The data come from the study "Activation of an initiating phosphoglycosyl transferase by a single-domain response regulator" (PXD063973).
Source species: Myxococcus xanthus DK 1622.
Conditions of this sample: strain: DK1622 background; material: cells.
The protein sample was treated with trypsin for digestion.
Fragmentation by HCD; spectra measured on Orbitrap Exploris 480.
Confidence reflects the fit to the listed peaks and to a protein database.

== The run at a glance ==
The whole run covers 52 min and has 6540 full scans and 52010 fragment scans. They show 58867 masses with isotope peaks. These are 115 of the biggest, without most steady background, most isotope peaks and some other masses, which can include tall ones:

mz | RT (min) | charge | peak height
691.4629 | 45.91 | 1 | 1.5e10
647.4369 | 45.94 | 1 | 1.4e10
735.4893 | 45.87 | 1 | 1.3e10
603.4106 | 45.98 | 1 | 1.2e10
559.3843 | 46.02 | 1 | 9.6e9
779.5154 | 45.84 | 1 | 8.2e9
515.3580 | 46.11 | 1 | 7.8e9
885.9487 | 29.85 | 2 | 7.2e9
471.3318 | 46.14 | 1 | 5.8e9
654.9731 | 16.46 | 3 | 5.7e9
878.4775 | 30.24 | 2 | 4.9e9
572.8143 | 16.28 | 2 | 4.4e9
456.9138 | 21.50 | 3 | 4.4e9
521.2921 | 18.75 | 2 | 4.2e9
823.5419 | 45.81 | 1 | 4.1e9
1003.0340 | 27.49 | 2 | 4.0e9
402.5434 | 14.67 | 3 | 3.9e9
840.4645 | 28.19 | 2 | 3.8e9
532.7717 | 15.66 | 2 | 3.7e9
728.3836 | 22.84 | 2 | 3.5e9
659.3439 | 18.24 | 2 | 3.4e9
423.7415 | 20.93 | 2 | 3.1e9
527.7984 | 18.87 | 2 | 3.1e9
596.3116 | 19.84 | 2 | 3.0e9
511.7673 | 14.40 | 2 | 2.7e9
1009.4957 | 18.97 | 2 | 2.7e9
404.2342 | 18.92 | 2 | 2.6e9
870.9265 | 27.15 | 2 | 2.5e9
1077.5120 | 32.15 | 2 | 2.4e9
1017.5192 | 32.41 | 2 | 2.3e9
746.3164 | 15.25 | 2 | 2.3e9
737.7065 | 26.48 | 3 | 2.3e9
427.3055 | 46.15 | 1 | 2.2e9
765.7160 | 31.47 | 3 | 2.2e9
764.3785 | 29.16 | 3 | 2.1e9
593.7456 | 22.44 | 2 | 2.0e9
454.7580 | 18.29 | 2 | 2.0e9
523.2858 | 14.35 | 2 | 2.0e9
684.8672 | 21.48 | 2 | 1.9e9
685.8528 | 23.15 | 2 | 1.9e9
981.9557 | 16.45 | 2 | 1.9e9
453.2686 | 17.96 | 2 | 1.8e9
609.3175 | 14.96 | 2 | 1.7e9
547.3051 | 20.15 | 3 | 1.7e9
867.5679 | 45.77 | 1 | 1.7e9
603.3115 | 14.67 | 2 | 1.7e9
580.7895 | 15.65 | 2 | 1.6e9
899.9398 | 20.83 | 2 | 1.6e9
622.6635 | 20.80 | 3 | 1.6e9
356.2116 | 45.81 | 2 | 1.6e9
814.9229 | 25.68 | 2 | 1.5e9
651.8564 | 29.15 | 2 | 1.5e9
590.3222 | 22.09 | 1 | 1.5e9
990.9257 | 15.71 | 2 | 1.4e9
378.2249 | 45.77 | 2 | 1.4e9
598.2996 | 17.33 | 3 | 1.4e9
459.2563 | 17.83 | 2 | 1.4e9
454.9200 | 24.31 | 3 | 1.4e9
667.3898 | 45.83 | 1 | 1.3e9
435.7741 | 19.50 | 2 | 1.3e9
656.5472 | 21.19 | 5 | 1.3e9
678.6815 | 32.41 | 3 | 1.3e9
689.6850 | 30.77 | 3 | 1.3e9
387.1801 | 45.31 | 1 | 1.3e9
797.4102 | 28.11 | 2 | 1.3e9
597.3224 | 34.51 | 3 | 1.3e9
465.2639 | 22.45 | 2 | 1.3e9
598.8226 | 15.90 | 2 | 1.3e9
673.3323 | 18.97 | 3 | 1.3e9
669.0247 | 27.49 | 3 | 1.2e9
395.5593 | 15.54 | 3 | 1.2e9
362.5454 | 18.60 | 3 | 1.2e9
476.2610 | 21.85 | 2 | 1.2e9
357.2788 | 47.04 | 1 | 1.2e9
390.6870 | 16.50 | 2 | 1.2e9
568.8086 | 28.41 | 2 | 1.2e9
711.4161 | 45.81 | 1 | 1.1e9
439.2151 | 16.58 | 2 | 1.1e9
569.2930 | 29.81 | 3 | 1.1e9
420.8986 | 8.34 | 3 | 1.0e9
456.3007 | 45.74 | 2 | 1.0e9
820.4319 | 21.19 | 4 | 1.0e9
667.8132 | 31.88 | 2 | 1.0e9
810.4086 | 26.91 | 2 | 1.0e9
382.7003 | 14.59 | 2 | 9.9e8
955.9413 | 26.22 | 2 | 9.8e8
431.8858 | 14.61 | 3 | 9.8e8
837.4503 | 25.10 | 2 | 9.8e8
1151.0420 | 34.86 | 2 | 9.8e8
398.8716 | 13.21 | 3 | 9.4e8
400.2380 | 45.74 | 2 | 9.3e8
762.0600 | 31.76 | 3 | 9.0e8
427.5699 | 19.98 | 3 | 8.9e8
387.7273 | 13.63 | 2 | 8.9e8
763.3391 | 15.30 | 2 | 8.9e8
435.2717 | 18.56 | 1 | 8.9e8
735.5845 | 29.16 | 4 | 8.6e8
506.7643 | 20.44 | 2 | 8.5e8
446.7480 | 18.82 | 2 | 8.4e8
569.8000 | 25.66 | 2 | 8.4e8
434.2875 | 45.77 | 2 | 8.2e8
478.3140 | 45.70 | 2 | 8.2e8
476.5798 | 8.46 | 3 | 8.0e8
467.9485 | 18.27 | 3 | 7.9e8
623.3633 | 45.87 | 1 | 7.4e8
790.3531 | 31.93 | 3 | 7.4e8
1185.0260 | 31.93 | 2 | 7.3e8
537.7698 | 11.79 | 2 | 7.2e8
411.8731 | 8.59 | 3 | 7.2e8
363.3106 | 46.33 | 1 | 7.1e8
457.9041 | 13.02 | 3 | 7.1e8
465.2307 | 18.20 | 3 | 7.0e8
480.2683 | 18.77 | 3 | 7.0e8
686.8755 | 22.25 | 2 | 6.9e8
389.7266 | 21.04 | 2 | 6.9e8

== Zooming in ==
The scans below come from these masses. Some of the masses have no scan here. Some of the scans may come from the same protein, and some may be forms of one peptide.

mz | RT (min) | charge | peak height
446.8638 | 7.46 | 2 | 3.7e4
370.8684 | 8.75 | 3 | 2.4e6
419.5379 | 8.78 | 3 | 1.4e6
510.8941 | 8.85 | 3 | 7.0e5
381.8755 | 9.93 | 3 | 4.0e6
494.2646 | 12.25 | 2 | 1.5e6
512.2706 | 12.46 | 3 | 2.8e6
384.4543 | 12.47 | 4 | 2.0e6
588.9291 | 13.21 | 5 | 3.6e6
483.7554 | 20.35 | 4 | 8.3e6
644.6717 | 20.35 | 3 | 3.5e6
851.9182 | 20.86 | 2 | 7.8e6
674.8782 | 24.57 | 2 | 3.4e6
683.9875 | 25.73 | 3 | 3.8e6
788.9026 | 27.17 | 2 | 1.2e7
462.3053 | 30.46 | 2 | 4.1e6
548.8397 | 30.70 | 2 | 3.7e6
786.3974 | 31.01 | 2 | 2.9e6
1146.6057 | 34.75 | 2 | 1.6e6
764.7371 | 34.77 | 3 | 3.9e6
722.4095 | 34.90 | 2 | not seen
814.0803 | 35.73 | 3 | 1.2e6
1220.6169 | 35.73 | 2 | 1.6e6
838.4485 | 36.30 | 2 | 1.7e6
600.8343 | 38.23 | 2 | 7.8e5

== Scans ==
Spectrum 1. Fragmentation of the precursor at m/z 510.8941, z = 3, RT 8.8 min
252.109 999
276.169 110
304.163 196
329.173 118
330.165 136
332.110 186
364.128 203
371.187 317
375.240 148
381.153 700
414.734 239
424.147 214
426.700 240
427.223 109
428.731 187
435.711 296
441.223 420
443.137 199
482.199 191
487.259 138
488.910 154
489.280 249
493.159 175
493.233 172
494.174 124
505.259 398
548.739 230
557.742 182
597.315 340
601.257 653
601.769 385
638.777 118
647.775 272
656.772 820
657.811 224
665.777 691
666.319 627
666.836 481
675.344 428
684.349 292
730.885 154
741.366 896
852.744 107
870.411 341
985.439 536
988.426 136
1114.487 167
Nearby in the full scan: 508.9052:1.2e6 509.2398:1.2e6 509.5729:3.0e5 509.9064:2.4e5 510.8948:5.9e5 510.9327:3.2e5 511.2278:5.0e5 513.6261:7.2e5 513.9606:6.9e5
Assigned peaks:
304.163	y2 +ER
441.223	y3 +H
597.315	y5 +GV
684.349	y6 +S
741.366	y7 +G
371.187	y7 2+
870.411	y8 +E
435.711	y8 2+
985.439	y9 +D
1114.487	y10 +E
557.742	y10 2+
601.257	y11 2+ +S
665.777	y12 2+ +E
330.165	b3 +SLE
426.700	y8-H2O 2+
548.739	y10-H2O 2+
656.772	y12-H2O 2+
332.110	internal-SED
Leading candidate: SLESEDEGSGVHER
How sure: secure, 99%
Runners-up: none close
Protein: Flagellar motor switch protein FliM (MXAN_2445, Q1D9K8)

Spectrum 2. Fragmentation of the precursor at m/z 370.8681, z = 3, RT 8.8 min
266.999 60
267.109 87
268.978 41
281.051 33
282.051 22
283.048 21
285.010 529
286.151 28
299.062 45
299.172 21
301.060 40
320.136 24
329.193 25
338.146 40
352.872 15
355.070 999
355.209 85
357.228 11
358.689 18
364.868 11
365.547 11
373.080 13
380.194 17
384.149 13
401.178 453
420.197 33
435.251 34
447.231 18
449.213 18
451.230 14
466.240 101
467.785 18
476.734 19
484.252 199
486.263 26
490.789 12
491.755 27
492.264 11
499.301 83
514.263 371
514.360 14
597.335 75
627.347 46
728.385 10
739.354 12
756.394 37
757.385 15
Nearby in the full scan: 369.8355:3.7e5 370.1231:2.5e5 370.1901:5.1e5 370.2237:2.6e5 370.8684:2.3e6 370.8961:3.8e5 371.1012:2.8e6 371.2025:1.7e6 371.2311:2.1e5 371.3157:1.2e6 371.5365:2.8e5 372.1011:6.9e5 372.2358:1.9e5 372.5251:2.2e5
Assigned peaks:
355.209	y3 +HAK
484.252	y4 +E
597.335	y5 +I
299.172	y5 2+
286.151	b2 +RE
401.178	b3 +D
514.263	b4 +L
627.347	b5 +I
756.394	b6 +E
447.231	b7 2+ +H
466.240	y4-H2O
384.149	b3-NH3
364.868	precursor-H2O 3+
320.136	internal-EHA-H2O
338.146	internal-EHA
380.194	internal-IEH
451.230	internal-IEHA
Leading candidate: REDLIEHAK
How sure: secure, 99%
Runners-up: none close
Protein: Maltokinase (MXAN_3683, Q1D653)

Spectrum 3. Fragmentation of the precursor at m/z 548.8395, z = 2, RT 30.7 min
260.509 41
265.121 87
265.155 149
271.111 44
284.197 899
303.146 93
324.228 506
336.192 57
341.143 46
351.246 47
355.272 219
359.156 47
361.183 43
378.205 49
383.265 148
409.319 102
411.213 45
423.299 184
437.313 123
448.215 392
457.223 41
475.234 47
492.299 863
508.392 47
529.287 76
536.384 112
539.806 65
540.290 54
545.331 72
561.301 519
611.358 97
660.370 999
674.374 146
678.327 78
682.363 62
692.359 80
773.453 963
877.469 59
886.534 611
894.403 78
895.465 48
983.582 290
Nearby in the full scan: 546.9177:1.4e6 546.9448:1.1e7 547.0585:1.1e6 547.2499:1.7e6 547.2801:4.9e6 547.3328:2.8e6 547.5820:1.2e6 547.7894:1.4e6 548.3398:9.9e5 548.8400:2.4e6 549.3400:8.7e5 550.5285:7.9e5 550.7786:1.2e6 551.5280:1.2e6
Assigned peaks:
361.183	y3 +ADR
448.215	y4 +S
561.301	y5 +L
660.370	y6 +V
773.453	y7 +I
886.534	y8 +L
983.582	y9 +P
492.299	y9 2+
324.228	b3 +IPL
437.313	b4 +I
536.384	b5 +V
409.319	a4
423.299	internal-PLIV
Leading candidate: IPLIVLSADR
How sure: secure, 99%
Runners-up: none close
Protein: Response regulator (MXAN_2962, Q1D852)

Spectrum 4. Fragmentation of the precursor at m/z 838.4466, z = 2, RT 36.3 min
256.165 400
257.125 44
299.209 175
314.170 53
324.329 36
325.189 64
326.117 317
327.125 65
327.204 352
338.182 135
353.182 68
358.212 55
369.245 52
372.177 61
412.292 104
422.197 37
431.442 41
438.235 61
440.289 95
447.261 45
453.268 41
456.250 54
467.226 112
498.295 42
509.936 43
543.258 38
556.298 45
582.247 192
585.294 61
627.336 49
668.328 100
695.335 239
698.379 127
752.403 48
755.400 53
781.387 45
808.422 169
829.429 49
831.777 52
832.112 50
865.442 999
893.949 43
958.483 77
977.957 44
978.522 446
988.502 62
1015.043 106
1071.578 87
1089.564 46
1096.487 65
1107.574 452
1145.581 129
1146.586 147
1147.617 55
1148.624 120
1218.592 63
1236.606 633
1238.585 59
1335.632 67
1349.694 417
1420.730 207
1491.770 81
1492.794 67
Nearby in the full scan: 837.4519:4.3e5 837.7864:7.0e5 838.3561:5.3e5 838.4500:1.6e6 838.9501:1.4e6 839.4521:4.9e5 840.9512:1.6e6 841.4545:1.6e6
Assigned peaks:
338.182	y2 +YR
467.226	y3 +E
582.247	y4 +D
695.335	y5 +I
808.422	y6 +L
865.442	y7 +G
978.522	y8 +L
1107.574	y9 +E
1236.606	y10 +E
1349.694	y11 +L
1420.730	y12 +A
1491.770	y13 +A
256.165	b3 +LAA
327.204	b4 +A
440.289	b5 +L
698.379	b7 +EE
1089.564	y9-H2O
1218.592	y10-H2O
299.209	a4
412.292	a5
829.429	precursor-H2O 2+
314.170	internal-ALE
372.177	internal-LEE
Leading candidate: LAAALEELGLIDEYR
How sure: secure, 99%
Runners-up: none close
Protein: RibD domain protein (MXAN_1801, Q1DBC6)

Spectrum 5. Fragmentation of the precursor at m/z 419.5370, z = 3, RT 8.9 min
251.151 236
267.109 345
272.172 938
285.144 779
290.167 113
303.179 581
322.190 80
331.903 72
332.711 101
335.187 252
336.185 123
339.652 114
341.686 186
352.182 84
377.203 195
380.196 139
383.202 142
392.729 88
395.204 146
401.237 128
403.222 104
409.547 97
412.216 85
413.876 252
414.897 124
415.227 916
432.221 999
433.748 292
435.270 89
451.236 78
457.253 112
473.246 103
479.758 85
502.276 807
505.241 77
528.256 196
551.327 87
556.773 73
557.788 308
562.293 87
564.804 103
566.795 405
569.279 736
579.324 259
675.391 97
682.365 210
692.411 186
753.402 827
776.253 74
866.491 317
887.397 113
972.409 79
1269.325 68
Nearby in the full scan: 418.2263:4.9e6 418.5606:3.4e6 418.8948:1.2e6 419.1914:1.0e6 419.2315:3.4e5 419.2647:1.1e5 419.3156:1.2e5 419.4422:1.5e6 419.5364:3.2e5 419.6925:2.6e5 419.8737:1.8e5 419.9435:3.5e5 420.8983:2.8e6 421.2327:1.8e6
Assigned peaks: none made
Leading candidate: unidentified

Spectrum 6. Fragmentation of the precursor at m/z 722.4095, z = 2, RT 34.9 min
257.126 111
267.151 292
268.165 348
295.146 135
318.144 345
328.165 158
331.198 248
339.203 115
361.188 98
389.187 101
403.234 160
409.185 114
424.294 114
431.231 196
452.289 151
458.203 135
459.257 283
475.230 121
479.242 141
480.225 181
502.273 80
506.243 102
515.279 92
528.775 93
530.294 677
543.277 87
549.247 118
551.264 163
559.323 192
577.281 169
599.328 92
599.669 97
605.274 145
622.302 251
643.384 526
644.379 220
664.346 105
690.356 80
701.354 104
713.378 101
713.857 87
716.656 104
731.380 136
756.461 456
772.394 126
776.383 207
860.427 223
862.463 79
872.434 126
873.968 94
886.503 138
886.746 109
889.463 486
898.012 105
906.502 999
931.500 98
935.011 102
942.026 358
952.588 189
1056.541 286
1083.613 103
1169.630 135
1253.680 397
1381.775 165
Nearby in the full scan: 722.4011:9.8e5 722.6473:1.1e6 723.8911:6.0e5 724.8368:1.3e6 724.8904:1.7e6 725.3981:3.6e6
Assigned peaks: none made
Leading candidate: no reliable match
Some peaks fit a peptide that may have been co-isolated: FFNAAAPGLIAPGYLKGDEPVIIAGASPK, charge 4, m/z 721.90; its peaks: b2 295.146, y3 331.198, b3 409.185, y5 459.257, b4 480.225, y6 530.294, b5 551.264, b6 622.302, y8 756.461, b9 889.463, y10 952.588, y13 1253.680, y14 1381.775

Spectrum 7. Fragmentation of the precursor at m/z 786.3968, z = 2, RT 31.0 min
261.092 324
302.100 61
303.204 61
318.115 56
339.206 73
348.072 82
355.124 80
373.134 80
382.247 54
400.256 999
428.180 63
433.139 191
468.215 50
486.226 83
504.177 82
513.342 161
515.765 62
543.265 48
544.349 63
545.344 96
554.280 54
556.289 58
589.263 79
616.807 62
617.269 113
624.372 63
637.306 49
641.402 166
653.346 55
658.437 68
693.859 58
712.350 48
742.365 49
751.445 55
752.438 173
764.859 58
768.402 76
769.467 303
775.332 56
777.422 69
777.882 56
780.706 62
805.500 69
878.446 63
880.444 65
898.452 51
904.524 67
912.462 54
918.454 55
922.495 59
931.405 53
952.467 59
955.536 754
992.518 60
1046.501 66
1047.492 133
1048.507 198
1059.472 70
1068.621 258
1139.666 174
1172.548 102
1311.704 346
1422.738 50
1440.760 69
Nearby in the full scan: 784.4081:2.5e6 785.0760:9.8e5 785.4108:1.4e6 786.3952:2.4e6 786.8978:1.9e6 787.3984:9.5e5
Assigned peaks: none made
Leading candidate: unknown

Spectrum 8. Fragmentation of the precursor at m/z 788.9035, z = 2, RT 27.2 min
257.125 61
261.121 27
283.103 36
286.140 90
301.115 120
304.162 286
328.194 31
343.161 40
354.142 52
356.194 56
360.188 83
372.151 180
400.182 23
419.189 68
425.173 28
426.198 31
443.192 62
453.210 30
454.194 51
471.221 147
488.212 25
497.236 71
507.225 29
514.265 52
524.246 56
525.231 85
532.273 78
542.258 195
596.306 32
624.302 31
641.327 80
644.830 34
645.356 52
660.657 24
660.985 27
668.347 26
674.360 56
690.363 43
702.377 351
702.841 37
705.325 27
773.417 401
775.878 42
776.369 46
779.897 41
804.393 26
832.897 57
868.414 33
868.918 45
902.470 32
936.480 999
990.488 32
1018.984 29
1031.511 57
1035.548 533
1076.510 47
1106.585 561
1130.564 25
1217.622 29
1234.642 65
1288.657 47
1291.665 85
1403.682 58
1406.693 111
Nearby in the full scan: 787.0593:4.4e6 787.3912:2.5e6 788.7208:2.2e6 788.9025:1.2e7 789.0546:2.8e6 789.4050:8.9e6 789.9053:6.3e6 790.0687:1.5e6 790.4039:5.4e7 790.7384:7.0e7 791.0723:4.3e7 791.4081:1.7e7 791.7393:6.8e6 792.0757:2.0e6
Assigned peaks:
304.162	y2 +ER
419.189	y3 +D
532.273	y4 +L
645.356	y5 +L
702.377	y6 +G
773.417	y7 +A
936.480	y8 +Y
1035.548	y9 +V
1106.585	y10 +A
1234.642	y11 +Q
1291.665	y12 +G
1406.693	y13 +D
286.140	b3 +VAD
343.161	b4 +G
471.221	b5 +Q
542.258	b6 +A
641.327	b7 +V
804.393	b8 +Y
514.265	y4-H2O
1217.622	y11-NH3
453.210	b5-H2O
454.194	b5-NH3
524.246	b6-H2O
525.231	b6-NH3
624.302	b7-NH3
779.897	precursor-H2O 2+
257.125	internal-GQA
301.115	internal-DGQ
356.194	internal-GQAV
372.151	internal-ADGQ
Leading candidate: VADGQAVYAGLLDER
How sure: secure, 99%
Runners-up: none close
Protein: Aminomethyltransferase (gcvT, Q1D7X4)

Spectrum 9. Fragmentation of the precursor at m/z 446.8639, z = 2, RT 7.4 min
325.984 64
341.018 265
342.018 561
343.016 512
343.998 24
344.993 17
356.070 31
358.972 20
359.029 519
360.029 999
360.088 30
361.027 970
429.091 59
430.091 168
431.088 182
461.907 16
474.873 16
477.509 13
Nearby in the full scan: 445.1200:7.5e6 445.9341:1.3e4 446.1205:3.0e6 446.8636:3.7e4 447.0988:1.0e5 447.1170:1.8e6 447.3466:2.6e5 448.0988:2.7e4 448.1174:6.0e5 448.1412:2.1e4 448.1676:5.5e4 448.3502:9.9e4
Assigned peaks: none made
Leading candidate: no reliable match

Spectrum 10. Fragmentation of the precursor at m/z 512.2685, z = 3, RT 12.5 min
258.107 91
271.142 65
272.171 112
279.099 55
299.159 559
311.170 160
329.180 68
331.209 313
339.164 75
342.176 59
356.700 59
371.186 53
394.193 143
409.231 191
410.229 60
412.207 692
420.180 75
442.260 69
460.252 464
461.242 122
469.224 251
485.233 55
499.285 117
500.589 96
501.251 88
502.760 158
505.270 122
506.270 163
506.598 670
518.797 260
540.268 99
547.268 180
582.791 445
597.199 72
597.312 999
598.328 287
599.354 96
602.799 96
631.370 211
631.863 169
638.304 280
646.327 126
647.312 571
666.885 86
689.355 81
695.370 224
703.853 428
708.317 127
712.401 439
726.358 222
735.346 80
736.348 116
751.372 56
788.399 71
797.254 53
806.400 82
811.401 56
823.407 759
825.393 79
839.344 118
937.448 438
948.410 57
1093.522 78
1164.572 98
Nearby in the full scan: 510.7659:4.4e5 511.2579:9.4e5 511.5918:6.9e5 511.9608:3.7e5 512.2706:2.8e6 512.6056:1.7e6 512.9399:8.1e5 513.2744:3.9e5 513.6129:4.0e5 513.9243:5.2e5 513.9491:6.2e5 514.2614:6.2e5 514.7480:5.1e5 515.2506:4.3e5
Assigned peaks:
331.209	y3 +VGR
460.252	y4 +E
597.312	y5 +H
299.159	y5 2+
726.358	y6 +E
823.407	y7 +P
412.207	y7 2+
937.448	y8 +N
469.224	y8 2+
1093.522	y10 +GV
547.268	y10 2+
1164.572	y11 +A
582.791	y11 2+
647.312	y12 2+ +E
703.853	y13 2+ +L
442.260	b4
499.285	b5 +G
712.401	b7 +VN
356.700	b7 2+
602.799	b11 2+
638.304	y12-H2O 2+
695.370	b7-NH3
461.242	b9-NH3 2+
506.270	precursor-H2O 3+
506.598	precursor-NH3 3+
258.107	internal-EAG
271.142	internal-GVN
311.170	internal-VNP
342.176	internal-AGVN
Leading candidate: KLEAGVNPEHEVGR
How sure: secure, 99%
Runners-up: none close
Protein: Maltokinase (MXAN_3683, Q1D653)

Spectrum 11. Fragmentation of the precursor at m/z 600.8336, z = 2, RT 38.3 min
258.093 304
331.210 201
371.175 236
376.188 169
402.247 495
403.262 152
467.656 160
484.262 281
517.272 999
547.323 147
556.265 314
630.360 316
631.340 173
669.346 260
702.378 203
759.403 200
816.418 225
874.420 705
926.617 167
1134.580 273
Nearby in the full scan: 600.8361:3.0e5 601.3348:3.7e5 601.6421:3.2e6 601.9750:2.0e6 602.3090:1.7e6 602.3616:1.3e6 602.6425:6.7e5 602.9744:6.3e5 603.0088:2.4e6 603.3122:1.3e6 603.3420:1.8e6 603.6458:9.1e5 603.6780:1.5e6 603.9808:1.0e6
Assigned peaks: none made
Leading candidate: unassigned
Some peaks fit a peptide that may have been co-isolated: NAPC(+57.02)IIFIDEIDAVGR, charge 3, m/z 601.64; its peaks: y3 331.210, y4 402.247, y5 517.272, y6 630.360, y7 759.403, y8 874.420, y10 1134.580

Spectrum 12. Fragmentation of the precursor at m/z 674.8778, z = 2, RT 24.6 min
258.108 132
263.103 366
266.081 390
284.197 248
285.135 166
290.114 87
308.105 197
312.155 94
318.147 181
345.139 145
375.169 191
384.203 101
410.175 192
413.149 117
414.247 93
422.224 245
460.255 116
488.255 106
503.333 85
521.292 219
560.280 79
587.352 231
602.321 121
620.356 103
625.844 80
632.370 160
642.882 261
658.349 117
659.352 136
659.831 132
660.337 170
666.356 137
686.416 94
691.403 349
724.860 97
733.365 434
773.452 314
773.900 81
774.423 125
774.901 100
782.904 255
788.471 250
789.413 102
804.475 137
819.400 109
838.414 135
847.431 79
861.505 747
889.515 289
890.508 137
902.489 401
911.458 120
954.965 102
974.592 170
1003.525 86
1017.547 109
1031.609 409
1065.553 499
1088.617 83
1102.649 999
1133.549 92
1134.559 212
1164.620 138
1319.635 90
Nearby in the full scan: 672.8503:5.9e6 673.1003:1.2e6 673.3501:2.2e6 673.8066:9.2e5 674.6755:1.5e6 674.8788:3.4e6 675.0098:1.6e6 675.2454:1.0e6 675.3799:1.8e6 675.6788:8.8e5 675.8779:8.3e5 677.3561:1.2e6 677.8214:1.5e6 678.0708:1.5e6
Assigned peaks:
587.352	y6
686.416	y7 +V
773.452	y8 +S
902.489	y9 +E
1065.553	y10 +Y
1164.620	y11 +V
284.197	b3 +ALV
666.356	precursor-NH3 2+
Leading candidate: ALVYESVGAQLAK
How sure: secure, 99%
Runners-up: none close
Protein: ATP-dependent DNA helicase RecG (BHS09_16665, A0AAE6G0P4)

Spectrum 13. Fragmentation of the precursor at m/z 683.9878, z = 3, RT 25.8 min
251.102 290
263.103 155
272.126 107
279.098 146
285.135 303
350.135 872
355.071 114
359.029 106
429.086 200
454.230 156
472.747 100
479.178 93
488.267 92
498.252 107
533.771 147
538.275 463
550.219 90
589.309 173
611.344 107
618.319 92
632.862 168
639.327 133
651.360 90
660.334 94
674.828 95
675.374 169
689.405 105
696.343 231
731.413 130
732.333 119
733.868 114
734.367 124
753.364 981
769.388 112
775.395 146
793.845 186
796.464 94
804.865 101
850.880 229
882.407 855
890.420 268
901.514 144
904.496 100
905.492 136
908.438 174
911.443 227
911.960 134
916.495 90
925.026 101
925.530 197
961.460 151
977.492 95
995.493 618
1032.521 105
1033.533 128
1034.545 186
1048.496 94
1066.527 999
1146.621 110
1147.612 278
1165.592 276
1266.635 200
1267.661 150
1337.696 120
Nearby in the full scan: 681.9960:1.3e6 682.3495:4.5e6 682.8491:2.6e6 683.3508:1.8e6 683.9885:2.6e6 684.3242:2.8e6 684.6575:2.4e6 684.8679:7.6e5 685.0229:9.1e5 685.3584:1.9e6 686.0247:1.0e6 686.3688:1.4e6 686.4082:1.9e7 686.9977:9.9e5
Assigned peaks:
538.275	y4
639.327	y5 +T
696.343	y6 +G
753.364	y7 +G
882.407	y8 +E
995.493	y9 +L
498.252	y9 2+
1066.527	y10 +A
533.771	y10 2+
1165.592	y11 +V
1266.635	y12 +T
1337.696	y13 +A
733.868	y14 2+ +E
769.388	y15 2+ +A
908.438	y17 2+ +DY
350.135	b3 +SFD
977.492	y9-H2O
660.334	y13-H2O 2+
251.102	internal-DY-CO
263.103	internal-FD
272.126	internal-AEA
279.098	internal-DY
479.178	internal-DYAE
734.367	y14 2+ iso1
Leading candidate: SFDYAEATVALEGGTPHER
How sure: secure, 99%
Runners-up: none close
Protein: Maltokinase (MXAN_3683, Q1D653)
Likely interfering peptide: FHSNQSADVFHMGQNAADWTFHGK, charge 4, m/z 683.80; its peaks: b2 285.135, y5 589.309, y6 775.395, y7 890.420, y8 961.460

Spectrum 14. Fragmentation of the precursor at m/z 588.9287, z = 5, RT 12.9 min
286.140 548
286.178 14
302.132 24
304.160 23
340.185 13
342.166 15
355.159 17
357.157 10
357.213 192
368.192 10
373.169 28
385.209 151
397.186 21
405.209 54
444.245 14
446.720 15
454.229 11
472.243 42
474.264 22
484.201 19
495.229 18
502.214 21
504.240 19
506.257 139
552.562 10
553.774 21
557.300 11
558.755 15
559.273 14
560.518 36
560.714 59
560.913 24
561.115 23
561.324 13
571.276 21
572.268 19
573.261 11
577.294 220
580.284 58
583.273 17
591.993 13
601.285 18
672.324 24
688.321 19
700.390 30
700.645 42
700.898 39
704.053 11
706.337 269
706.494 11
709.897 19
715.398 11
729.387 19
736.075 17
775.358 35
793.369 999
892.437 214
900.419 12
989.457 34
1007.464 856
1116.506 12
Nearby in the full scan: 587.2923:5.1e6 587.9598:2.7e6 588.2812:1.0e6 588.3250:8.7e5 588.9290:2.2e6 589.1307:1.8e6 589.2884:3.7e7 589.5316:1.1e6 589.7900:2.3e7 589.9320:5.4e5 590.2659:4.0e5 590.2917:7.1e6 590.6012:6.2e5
Assigned peaks: none made
Leading candidate: no confident match
Some peaks fit a peptide that may have been co-isolated: AVDVSEATTER, charge 2, m/z 589.29; its peaks: b3 286.140, y2 304.160, b4 385.209, y3 405.209, b5 472.243, y4 506.257, y5 577.294, b6 601.285, b7 672.324, y6 706.337, y7 793.369, y8 892.437, y9 1007.464

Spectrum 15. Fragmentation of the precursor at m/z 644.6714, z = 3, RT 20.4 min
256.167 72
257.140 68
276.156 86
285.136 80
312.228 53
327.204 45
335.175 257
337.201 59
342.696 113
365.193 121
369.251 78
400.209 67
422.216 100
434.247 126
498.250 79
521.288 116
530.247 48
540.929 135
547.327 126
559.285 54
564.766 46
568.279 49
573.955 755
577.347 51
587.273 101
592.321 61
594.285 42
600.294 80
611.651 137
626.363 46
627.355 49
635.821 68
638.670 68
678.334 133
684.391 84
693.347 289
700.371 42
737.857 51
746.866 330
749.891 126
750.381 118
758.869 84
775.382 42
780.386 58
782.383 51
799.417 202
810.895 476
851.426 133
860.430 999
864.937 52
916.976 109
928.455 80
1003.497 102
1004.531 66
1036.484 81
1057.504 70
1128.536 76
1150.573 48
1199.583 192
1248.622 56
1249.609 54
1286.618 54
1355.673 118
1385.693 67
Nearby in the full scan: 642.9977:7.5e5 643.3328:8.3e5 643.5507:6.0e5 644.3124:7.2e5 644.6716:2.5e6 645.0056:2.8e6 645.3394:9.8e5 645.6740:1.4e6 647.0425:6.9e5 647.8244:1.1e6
Assigned peaks:
335.175	y3 +MGK
434.247	y4 +V
547.327	y5 +L
684.391	y6 +H
342.696	y6 2+
799.417	y7 +D
400.209	y7 2+
928.455	y8 +E
1057.504	y9 +E
1128.536	y10 +A
564.766	y10 2+
1199.583	y11 +A
600.294	y11 2+
1355.673	y13 +GV
678.334	y13 2+
746.866	y14 2+ +H
782.383	y15 2+ +A
810.895	y16 2+ +G
540.929	y16 3+
860.430	y17 2+ +V
573.955	y17 3+
916.976	y18 2+ +I
611.651	y18 3+
312.228	b3 +VIV
369.251	b4 +G
577.347	b6 +AH
1248.622	b13
1385.693	b14 +H
693.347	b14 2+
749.891	b15 2+ +L
864.937	b17 2+ +VM
737.857	y14-H2O 2+
851.426	y17-H2O 2+
638.670	precursor-H2O 3+
365.193	internal-VGAH
Leading candidate: VIVGAHGVAAEEDHLVMGK
How sure: secure, 99%
Runners-up: none close
Protein: Uncharacterized protein (MXAN_6084, Q1CZF4)

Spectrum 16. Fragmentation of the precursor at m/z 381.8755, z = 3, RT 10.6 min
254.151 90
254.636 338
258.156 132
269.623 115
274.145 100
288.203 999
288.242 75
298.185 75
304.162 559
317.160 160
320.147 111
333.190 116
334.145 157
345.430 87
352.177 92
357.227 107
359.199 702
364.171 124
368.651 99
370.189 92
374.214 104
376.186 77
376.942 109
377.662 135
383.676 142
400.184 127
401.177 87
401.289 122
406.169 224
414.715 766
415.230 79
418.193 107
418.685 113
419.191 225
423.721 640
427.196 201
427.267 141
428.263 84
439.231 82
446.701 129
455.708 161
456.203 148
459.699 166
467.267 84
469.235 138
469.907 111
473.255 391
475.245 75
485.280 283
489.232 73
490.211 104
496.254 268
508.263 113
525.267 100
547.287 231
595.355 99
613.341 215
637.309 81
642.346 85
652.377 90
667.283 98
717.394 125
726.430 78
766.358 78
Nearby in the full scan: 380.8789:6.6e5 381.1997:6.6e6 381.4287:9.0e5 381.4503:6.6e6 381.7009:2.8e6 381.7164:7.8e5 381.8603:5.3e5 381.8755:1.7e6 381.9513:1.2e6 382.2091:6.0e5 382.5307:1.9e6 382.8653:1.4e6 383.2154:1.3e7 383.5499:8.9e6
Assigned peaks: none made
Leading candidate: unassigned

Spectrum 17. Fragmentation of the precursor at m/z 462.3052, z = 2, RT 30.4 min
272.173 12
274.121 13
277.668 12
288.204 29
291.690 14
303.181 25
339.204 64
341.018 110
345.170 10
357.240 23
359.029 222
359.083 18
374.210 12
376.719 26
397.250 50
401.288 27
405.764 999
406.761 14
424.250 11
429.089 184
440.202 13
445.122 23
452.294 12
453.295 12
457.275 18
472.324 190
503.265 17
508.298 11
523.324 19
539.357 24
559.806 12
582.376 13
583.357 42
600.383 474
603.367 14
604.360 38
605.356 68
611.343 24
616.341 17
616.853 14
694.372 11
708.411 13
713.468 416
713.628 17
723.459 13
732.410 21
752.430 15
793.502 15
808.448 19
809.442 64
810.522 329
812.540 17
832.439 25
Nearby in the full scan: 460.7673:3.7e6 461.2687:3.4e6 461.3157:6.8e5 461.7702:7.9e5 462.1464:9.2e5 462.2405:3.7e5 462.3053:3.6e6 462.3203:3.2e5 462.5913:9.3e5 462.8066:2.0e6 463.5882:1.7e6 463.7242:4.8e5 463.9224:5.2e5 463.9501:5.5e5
Assigned peaks:
288.204	y2 +LR
401.288	y3 +L
472.324	y4 +A
600.383	y5 +Q
713.468	y6 +L
357.240	y6 2+
810.522	y7 +P
405.764	y7 2+
523.324	b5
583.357	y5-NH3
793.502	y7-NH3
397.250	y7-NH3 2+
339.204	internal-PLQ
Leading candidate: IPLQALLR
How sure: secure, 99%
Runners-up: none close
Protein: Maltokinase (MXAN_3683, Q1D653)

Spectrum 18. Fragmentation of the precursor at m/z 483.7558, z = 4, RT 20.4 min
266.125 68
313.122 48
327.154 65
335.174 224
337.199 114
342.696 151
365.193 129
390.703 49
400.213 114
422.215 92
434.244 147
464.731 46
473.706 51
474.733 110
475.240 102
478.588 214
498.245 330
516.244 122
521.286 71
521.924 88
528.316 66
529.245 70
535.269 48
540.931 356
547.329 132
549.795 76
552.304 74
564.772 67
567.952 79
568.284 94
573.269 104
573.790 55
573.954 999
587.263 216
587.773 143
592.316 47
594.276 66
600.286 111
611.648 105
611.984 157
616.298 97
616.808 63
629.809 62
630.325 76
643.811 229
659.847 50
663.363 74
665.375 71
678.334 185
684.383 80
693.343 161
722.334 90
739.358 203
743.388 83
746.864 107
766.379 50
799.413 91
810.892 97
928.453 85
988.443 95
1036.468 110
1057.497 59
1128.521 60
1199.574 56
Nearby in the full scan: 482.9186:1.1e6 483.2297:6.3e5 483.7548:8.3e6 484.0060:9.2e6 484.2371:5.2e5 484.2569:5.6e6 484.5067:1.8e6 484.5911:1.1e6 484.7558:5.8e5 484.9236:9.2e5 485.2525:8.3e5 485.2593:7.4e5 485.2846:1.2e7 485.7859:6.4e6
Same neutral mass as scan 15, at another charge and at about the same time. Shared peaks include that scan's y11, y11 2+, y13 2+, y14 2+, y16 2+, y16 3+, y17 3+ and y18 3+.
Assigned peaks:
335.174	y3 +MGK
434.244	y4 +V
547.329	y5 +L
684.383	y6 +H
342.696	y6 2+
799.413	y7 +D
400.213	y7 2+
928.453	y8 +E
464.731	y8 2+
1057.497	y9 +E
564.772	y10 2+ +A
1199.574	y11 +A
600.286	y11 2+
678.334	y13 2+ +GV
746.864	y14 2+ +H
498.245	y14 3+
521.924	y15 3+ +A
810.892	y16 2+ +G
540.931	y16 3+
573.954	y17 3+ +V
611.648	y18 3+ +I
693.343	b14 2+
266.125	internal-GAH
365.193	internal-VGAH
611.984	y18 3+ iso1
Leading candidate: VIVGAHGVAAEEDHLVMGK
How sure: secure, 99%
Runners-up: none close
Protein: Uncharacterized protein (MXAN_6084, Q1CZF4)

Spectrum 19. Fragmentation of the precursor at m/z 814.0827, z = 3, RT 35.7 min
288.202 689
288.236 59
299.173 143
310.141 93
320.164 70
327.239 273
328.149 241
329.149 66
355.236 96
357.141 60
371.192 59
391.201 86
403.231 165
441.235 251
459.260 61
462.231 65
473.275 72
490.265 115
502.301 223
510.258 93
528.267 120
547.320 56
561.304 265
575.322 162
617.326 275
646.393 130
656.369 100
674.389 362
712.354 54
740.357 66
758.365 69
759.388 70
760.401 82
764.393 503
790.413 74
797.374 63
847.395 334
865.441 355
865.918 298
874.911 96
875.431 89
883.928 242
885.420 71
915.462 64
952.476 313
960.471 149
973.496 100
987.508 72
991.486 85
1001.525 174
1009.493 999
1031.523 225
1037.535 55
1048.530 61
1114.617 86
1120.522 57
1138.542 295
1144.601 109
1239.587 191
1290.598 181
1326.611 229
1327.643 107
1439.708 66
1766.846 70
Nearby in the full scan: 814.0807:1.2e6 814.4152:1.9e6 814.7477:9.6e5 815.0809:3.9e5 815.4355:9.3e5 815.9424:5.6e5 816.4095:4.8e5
Assigned peaks:
288.202	y2 +IR
403.231	y3 +D
502.301	y4 +V
617.326	y5 +D
764.393	y6 +F
865.441	y7 +T
952.476	y8 +S
1009.493	y9 +G
1138.542	y10 +E
1239.587	y11 +T
1326.611	y12 +S
1439.708	y13 +L
1766.846	y16 +PTE
883.928	y16 2+
355.236	b4
575.322	b6 +GY
674.389	b7 +V
1001.525	b10 +PTE
1114.617	b11 +L
991.486	y9-H2O
1120.522	y10-H2O
874.911	y16-H2O 2+
656.369	b7-H2O
327.239	a4
646.393	a7
310.141	internal-PTE-H2O
320.164	internal-GYV
328.149	internal-PTE
391.201	internal-GIGY
441.235	internal-PTEL
528.267	internal-PTELS
Leading candidate: AIGIGYVPTELSTEGSTFDVDIR
How sure: secure, 99%
Runners-up: none close
Protein: Aminomethyltransferase (gcvT, Q1D7X4)
Likely interfering peptide: EQLLLALPMNAVC(+57.02)R, charge 2, m/z 814.44; its peaks: b3 371.192, y7 847.395, y8 960.471, y10 1144.601

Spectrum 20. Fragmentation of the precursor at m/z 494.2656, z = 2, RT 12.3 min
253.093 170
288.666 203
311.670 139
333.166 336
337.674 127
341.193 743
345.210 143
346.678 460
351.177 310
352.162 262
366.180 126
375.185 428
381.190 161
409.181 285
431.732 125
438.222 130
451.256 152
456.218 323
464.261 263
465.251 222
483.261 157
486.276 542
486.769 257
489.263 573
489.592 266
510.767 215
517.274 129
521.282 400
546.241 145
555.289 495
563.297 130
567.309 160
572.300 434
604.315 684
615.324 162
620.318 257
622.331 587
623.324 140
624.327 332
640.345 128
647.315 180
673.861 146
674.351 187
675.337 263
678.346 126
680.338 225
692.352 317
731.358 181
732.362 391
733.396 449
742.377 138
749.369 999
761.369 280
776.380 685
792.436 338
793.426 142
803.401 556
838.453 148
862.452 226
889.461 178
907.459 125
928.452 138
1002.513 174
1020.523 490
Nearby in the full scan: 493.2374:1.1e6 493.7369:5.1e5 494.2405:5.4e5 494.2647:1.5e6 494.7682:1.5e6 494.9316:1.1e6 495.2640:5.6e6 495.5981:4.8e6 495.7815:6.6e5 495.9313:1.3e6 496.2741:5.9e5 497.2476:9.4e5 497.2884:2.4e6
Assigned peaks:
517.274	y5
604.315	y6 +S
675.337	y7 +A
732.362	y8 +G
803.401	y9 +A
742.377	b9
Leading candidate: ALAGASGVDAR
How sure: probable, 90%
Runners-up: none close
Protein: ATP-dependent DNA helicase RecG (BHS09_16665, A0AAE6G0P4)

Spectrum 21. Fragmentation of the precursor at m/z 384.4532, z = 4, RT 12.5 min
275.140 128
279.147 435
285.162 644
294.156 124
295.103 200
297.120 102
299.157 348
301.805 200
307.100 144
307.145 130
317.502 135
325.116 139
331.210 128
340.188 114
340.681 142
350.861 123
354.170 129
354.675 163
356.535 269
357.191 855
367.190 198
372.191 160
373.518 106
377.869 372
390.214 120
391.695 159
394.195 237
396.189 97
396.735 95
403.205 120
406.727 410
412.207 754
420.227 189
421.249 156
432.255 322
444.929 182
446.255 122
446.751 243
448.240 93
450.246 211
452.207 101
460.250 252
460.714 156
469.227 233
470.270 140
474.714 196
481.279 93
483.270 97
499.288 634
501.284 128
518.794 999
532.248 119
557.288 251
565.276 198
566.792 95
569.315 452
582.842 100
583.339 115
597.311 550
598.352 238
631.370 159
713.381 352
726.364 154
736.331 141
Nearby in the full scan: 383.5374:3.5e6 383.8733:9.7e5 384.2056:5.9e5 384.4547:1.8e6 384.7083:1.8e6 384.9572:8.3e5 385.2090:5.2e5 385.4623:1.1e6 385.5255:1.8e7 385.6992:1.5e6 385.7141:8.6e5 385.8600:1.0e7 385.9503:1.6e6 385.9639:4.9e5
Same neutral mass as scan 10, in a different charge state and at about the same time. Recurring here: scan 10's b5, y3, y4, y5, y5 2+, y6, y7 2+ and y8 2+.
Assigned peaks:
331.210	y3 +VGR
460.250	y4 +E
597.311	y5 +H
299.157	y5 2+
726.364	y6 +E
412.207	y7 2+ +P
275.140	y7 3+
469.227	y8 2+ +N
499.288	b5
598.352	b6 +V
354.675	y6-H2O 2+
403.205	y7-H2O 2+
460.714	y8-NH3 2+
481.279	b5-H2O
Leading candidate: KLEAGVNPEHEVGR
How sure: secure, 99%
Runners-up: none close
Protein: Maltokinase (MXAN_3683, Q1D653)

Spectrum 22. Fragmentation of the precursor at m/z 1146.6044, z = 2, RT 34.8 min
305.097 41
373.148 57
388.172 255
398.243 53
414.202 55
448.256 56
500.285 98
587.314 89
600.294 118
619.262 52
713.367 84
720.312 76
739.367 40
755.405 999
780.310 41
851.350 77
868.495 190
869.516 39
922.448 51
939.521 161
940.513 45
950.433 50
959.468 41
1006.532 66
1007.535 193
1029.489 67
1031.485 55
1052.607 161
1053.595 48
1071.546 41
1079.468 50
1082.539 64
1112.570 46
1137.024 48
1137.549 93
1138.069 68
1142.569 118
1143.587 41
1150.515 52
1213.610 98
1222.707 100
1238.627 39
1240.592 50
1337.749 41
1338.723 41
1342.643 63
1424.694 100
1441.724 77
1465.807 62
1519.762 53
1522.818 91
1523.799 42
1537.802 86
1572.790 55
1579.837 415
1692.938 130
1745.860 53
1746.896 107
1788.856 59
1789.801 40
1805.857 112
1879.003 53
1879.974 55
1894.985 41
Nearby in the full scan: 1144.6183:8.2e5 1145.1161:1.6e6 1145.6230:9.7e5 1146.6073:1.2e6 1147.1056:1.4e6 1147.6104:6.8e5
Assigned peaks:
500.285	y4
587.314	y5 +S
755.405	y7 +PA
868.495	y8 +L
939.521	y9 +A
1052.607	y10 +L
1222.707	y12 +GL
1337.749	y13 +D
1465.807	y14 +Q
1522.818	y15 +G
1579.837	y16 +G
1692.938	y17 +I
1879.003	y18 +W
414.202	b4
713.367	b6 +WI
1240.592	b12
1424.694	b14 +LA
1537.802	b15 +L
1519.762	b15-H2O
1138.069	precursor-NH3 2+
373.148	internal-GEW
Leading candidate: VQGEWIGGQDGLLALPASPEVR
How sure: secure, 99%
Runners-up: none close
Protein: Maltokinase (MXAN_3683, Q1D653)

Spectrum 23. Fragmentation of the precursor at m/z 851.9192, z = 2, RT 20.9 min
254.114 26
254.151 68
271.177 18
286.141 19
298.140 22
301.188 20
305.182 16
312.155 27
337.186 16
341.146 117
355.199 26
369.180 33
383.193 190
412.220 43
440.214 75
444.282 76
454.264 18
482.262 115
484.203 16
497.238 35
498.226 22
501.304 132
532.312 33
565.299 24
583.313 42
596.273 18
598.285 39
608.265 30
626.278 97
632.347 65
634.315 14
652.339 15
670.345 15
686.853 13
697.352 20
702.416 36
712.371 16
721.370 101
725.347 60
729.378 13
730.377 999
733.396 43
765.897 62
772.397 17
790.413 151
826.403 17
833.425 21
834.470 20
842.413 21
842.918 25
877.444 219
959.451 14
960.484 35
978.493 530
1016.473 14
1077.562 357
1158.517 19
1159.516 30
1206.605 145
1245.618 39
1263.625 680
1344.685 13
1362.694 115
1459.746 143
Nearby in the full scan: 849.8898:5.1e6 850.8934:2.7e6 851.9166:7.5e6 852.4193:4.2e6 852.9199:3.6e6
Assigned peaks:
444.282	y4
501.304	y5 +G
632.347	y6 +M
733.396	y7 +T
790.413	y8 +G
877.444	y9 +S
978.493	y10 +T
1077.562	y11 +V
1206.605	y12 +E
1263.625	y13 +G
1362.694	y14 +V
1459.746	y15 +P
730.377	y15 2+
765.897	y16 2+ +A
341.146	b4
440.214	b5 +V
497.238	b6 +G
626.278	b7 +E
725.347	b8 +V
772.397	y8-H2O
960.484	y10-H2O
1245.618	y13-H2O
1344.685	y14-H2O
721.370	y15-H2O 2+
608.265	b7-H2O
412.220	a5
598.285	a7
697.352	a8
842.918	precursor-H2O 2+
254.151	internal-PVG
286.141	internal-VGE
355.199	internal-GPTV
383.193	internal-PVGE
482.262	internal-PVGEV
583.313	internal-PVGEVT
Leading candidate: DGAPVGEVTSGTMGPTVK
How sure: secure, 99%
Runners-up: none close
Protein: Aminomethyltransferase (gcvT, Q1D7X4)

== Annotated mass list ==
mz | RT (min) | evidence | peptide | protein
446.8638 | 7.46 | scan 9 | unknown | -
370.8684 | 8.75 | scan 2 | REDLIEHAK | Maltokinase (Q1D653)
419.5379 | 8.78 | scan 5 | unknown | -
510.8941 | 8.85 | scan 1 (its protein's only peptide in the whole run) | SLESEDEGSGVHER | Flagellar motor switch protein FliM (Q1D9K8) (rests on one peptide)
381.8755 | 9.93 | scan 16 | unknown | -
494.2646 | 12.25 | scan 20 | ALAGASGVDAR | ATP-dependent DNA helicase RecG (A0AAE6G0P4)
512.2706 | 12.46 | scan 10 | KLEAGVNPEHEVGR | Maltokinase (Q1D653)
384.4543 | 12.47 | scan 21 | KLEAGVNPEHEVGR | Maltokinase (Q1D653)
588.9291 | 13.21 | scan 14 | unknown | -
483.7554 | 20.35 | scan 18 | VIVGAHGVAAEEDHLVMGK | Uncharacterized protein (Q1CZF4)
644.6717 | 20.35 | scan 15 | VIVGAHGVAAEEDHLVMGK | Uncharacterized protein (Q1CZF4)
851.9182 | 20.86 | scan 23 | DGAPVGEVTSGTMGPTVK | gcvT
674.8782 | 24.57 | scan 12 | ALVYESVGAQLAK | ATP-dependent DNA helicase RecG (A0AAE6G0P4)
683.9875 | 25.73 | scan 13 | SFDYAEATVALEGGTPHER | Maltokinase (Q1D653)
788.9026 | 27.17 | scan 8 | VADGQAVYAGLLDER | gcvT
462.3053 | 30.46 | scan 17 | IPLQALLR | Maltokinase (Q1D653)
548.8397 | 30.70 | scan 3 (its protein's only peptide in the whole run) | IPLIVLSADR | Response regulator (Q1D852) (rests on one peptide)
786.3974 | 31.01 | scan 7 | unknown | -
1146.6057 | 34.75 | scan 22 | VQGEWIGGQDGLLALPASPEVR | Maltokinase (Q1D653)
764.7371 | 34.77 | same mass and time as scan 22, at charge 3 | VQGEWIGGQDGLLALPASPEVR | Maltokinase (Q1D653)
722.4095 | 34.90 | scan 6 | unknown | -
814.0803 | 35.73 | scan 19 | AIGIGYVPTELSTEGSTFDVDIR | gcvT
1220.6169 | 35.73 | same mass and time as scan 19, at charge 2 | AIGIGYVPTELSTEGSTFDVDIR | gcvT
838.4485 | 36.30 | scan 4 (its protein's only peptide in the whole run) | LAAALEELGLIDEYR | RibD domain protein (Q1DBC6) (rests on one peptide)
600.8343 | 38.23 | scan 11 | unknown | -

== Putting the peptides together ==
- Scans 2, 10, 13, 17, 21 and 22: 5 peptides of Maltokinase (MXAN_3683, Q1D653). These scans cover residues 102-123, 147-160, 286-294, 356-374 and 432-439 of its 444 residues.
- Scans 8, 19 and 23: 3 peptides of Aminomethyltransferase (gcvT, Q1D7X4). These scans cover residues 79-93, 304-321 and 323-345 of its 362 residues.
- Scans 12 and 20: 2 peptides of ATP-dependent DNA helicase RecG (BHS09_16665, A0AAE6G0P4). These scans cover residues 22-32 and 720-732 of its 951 residues.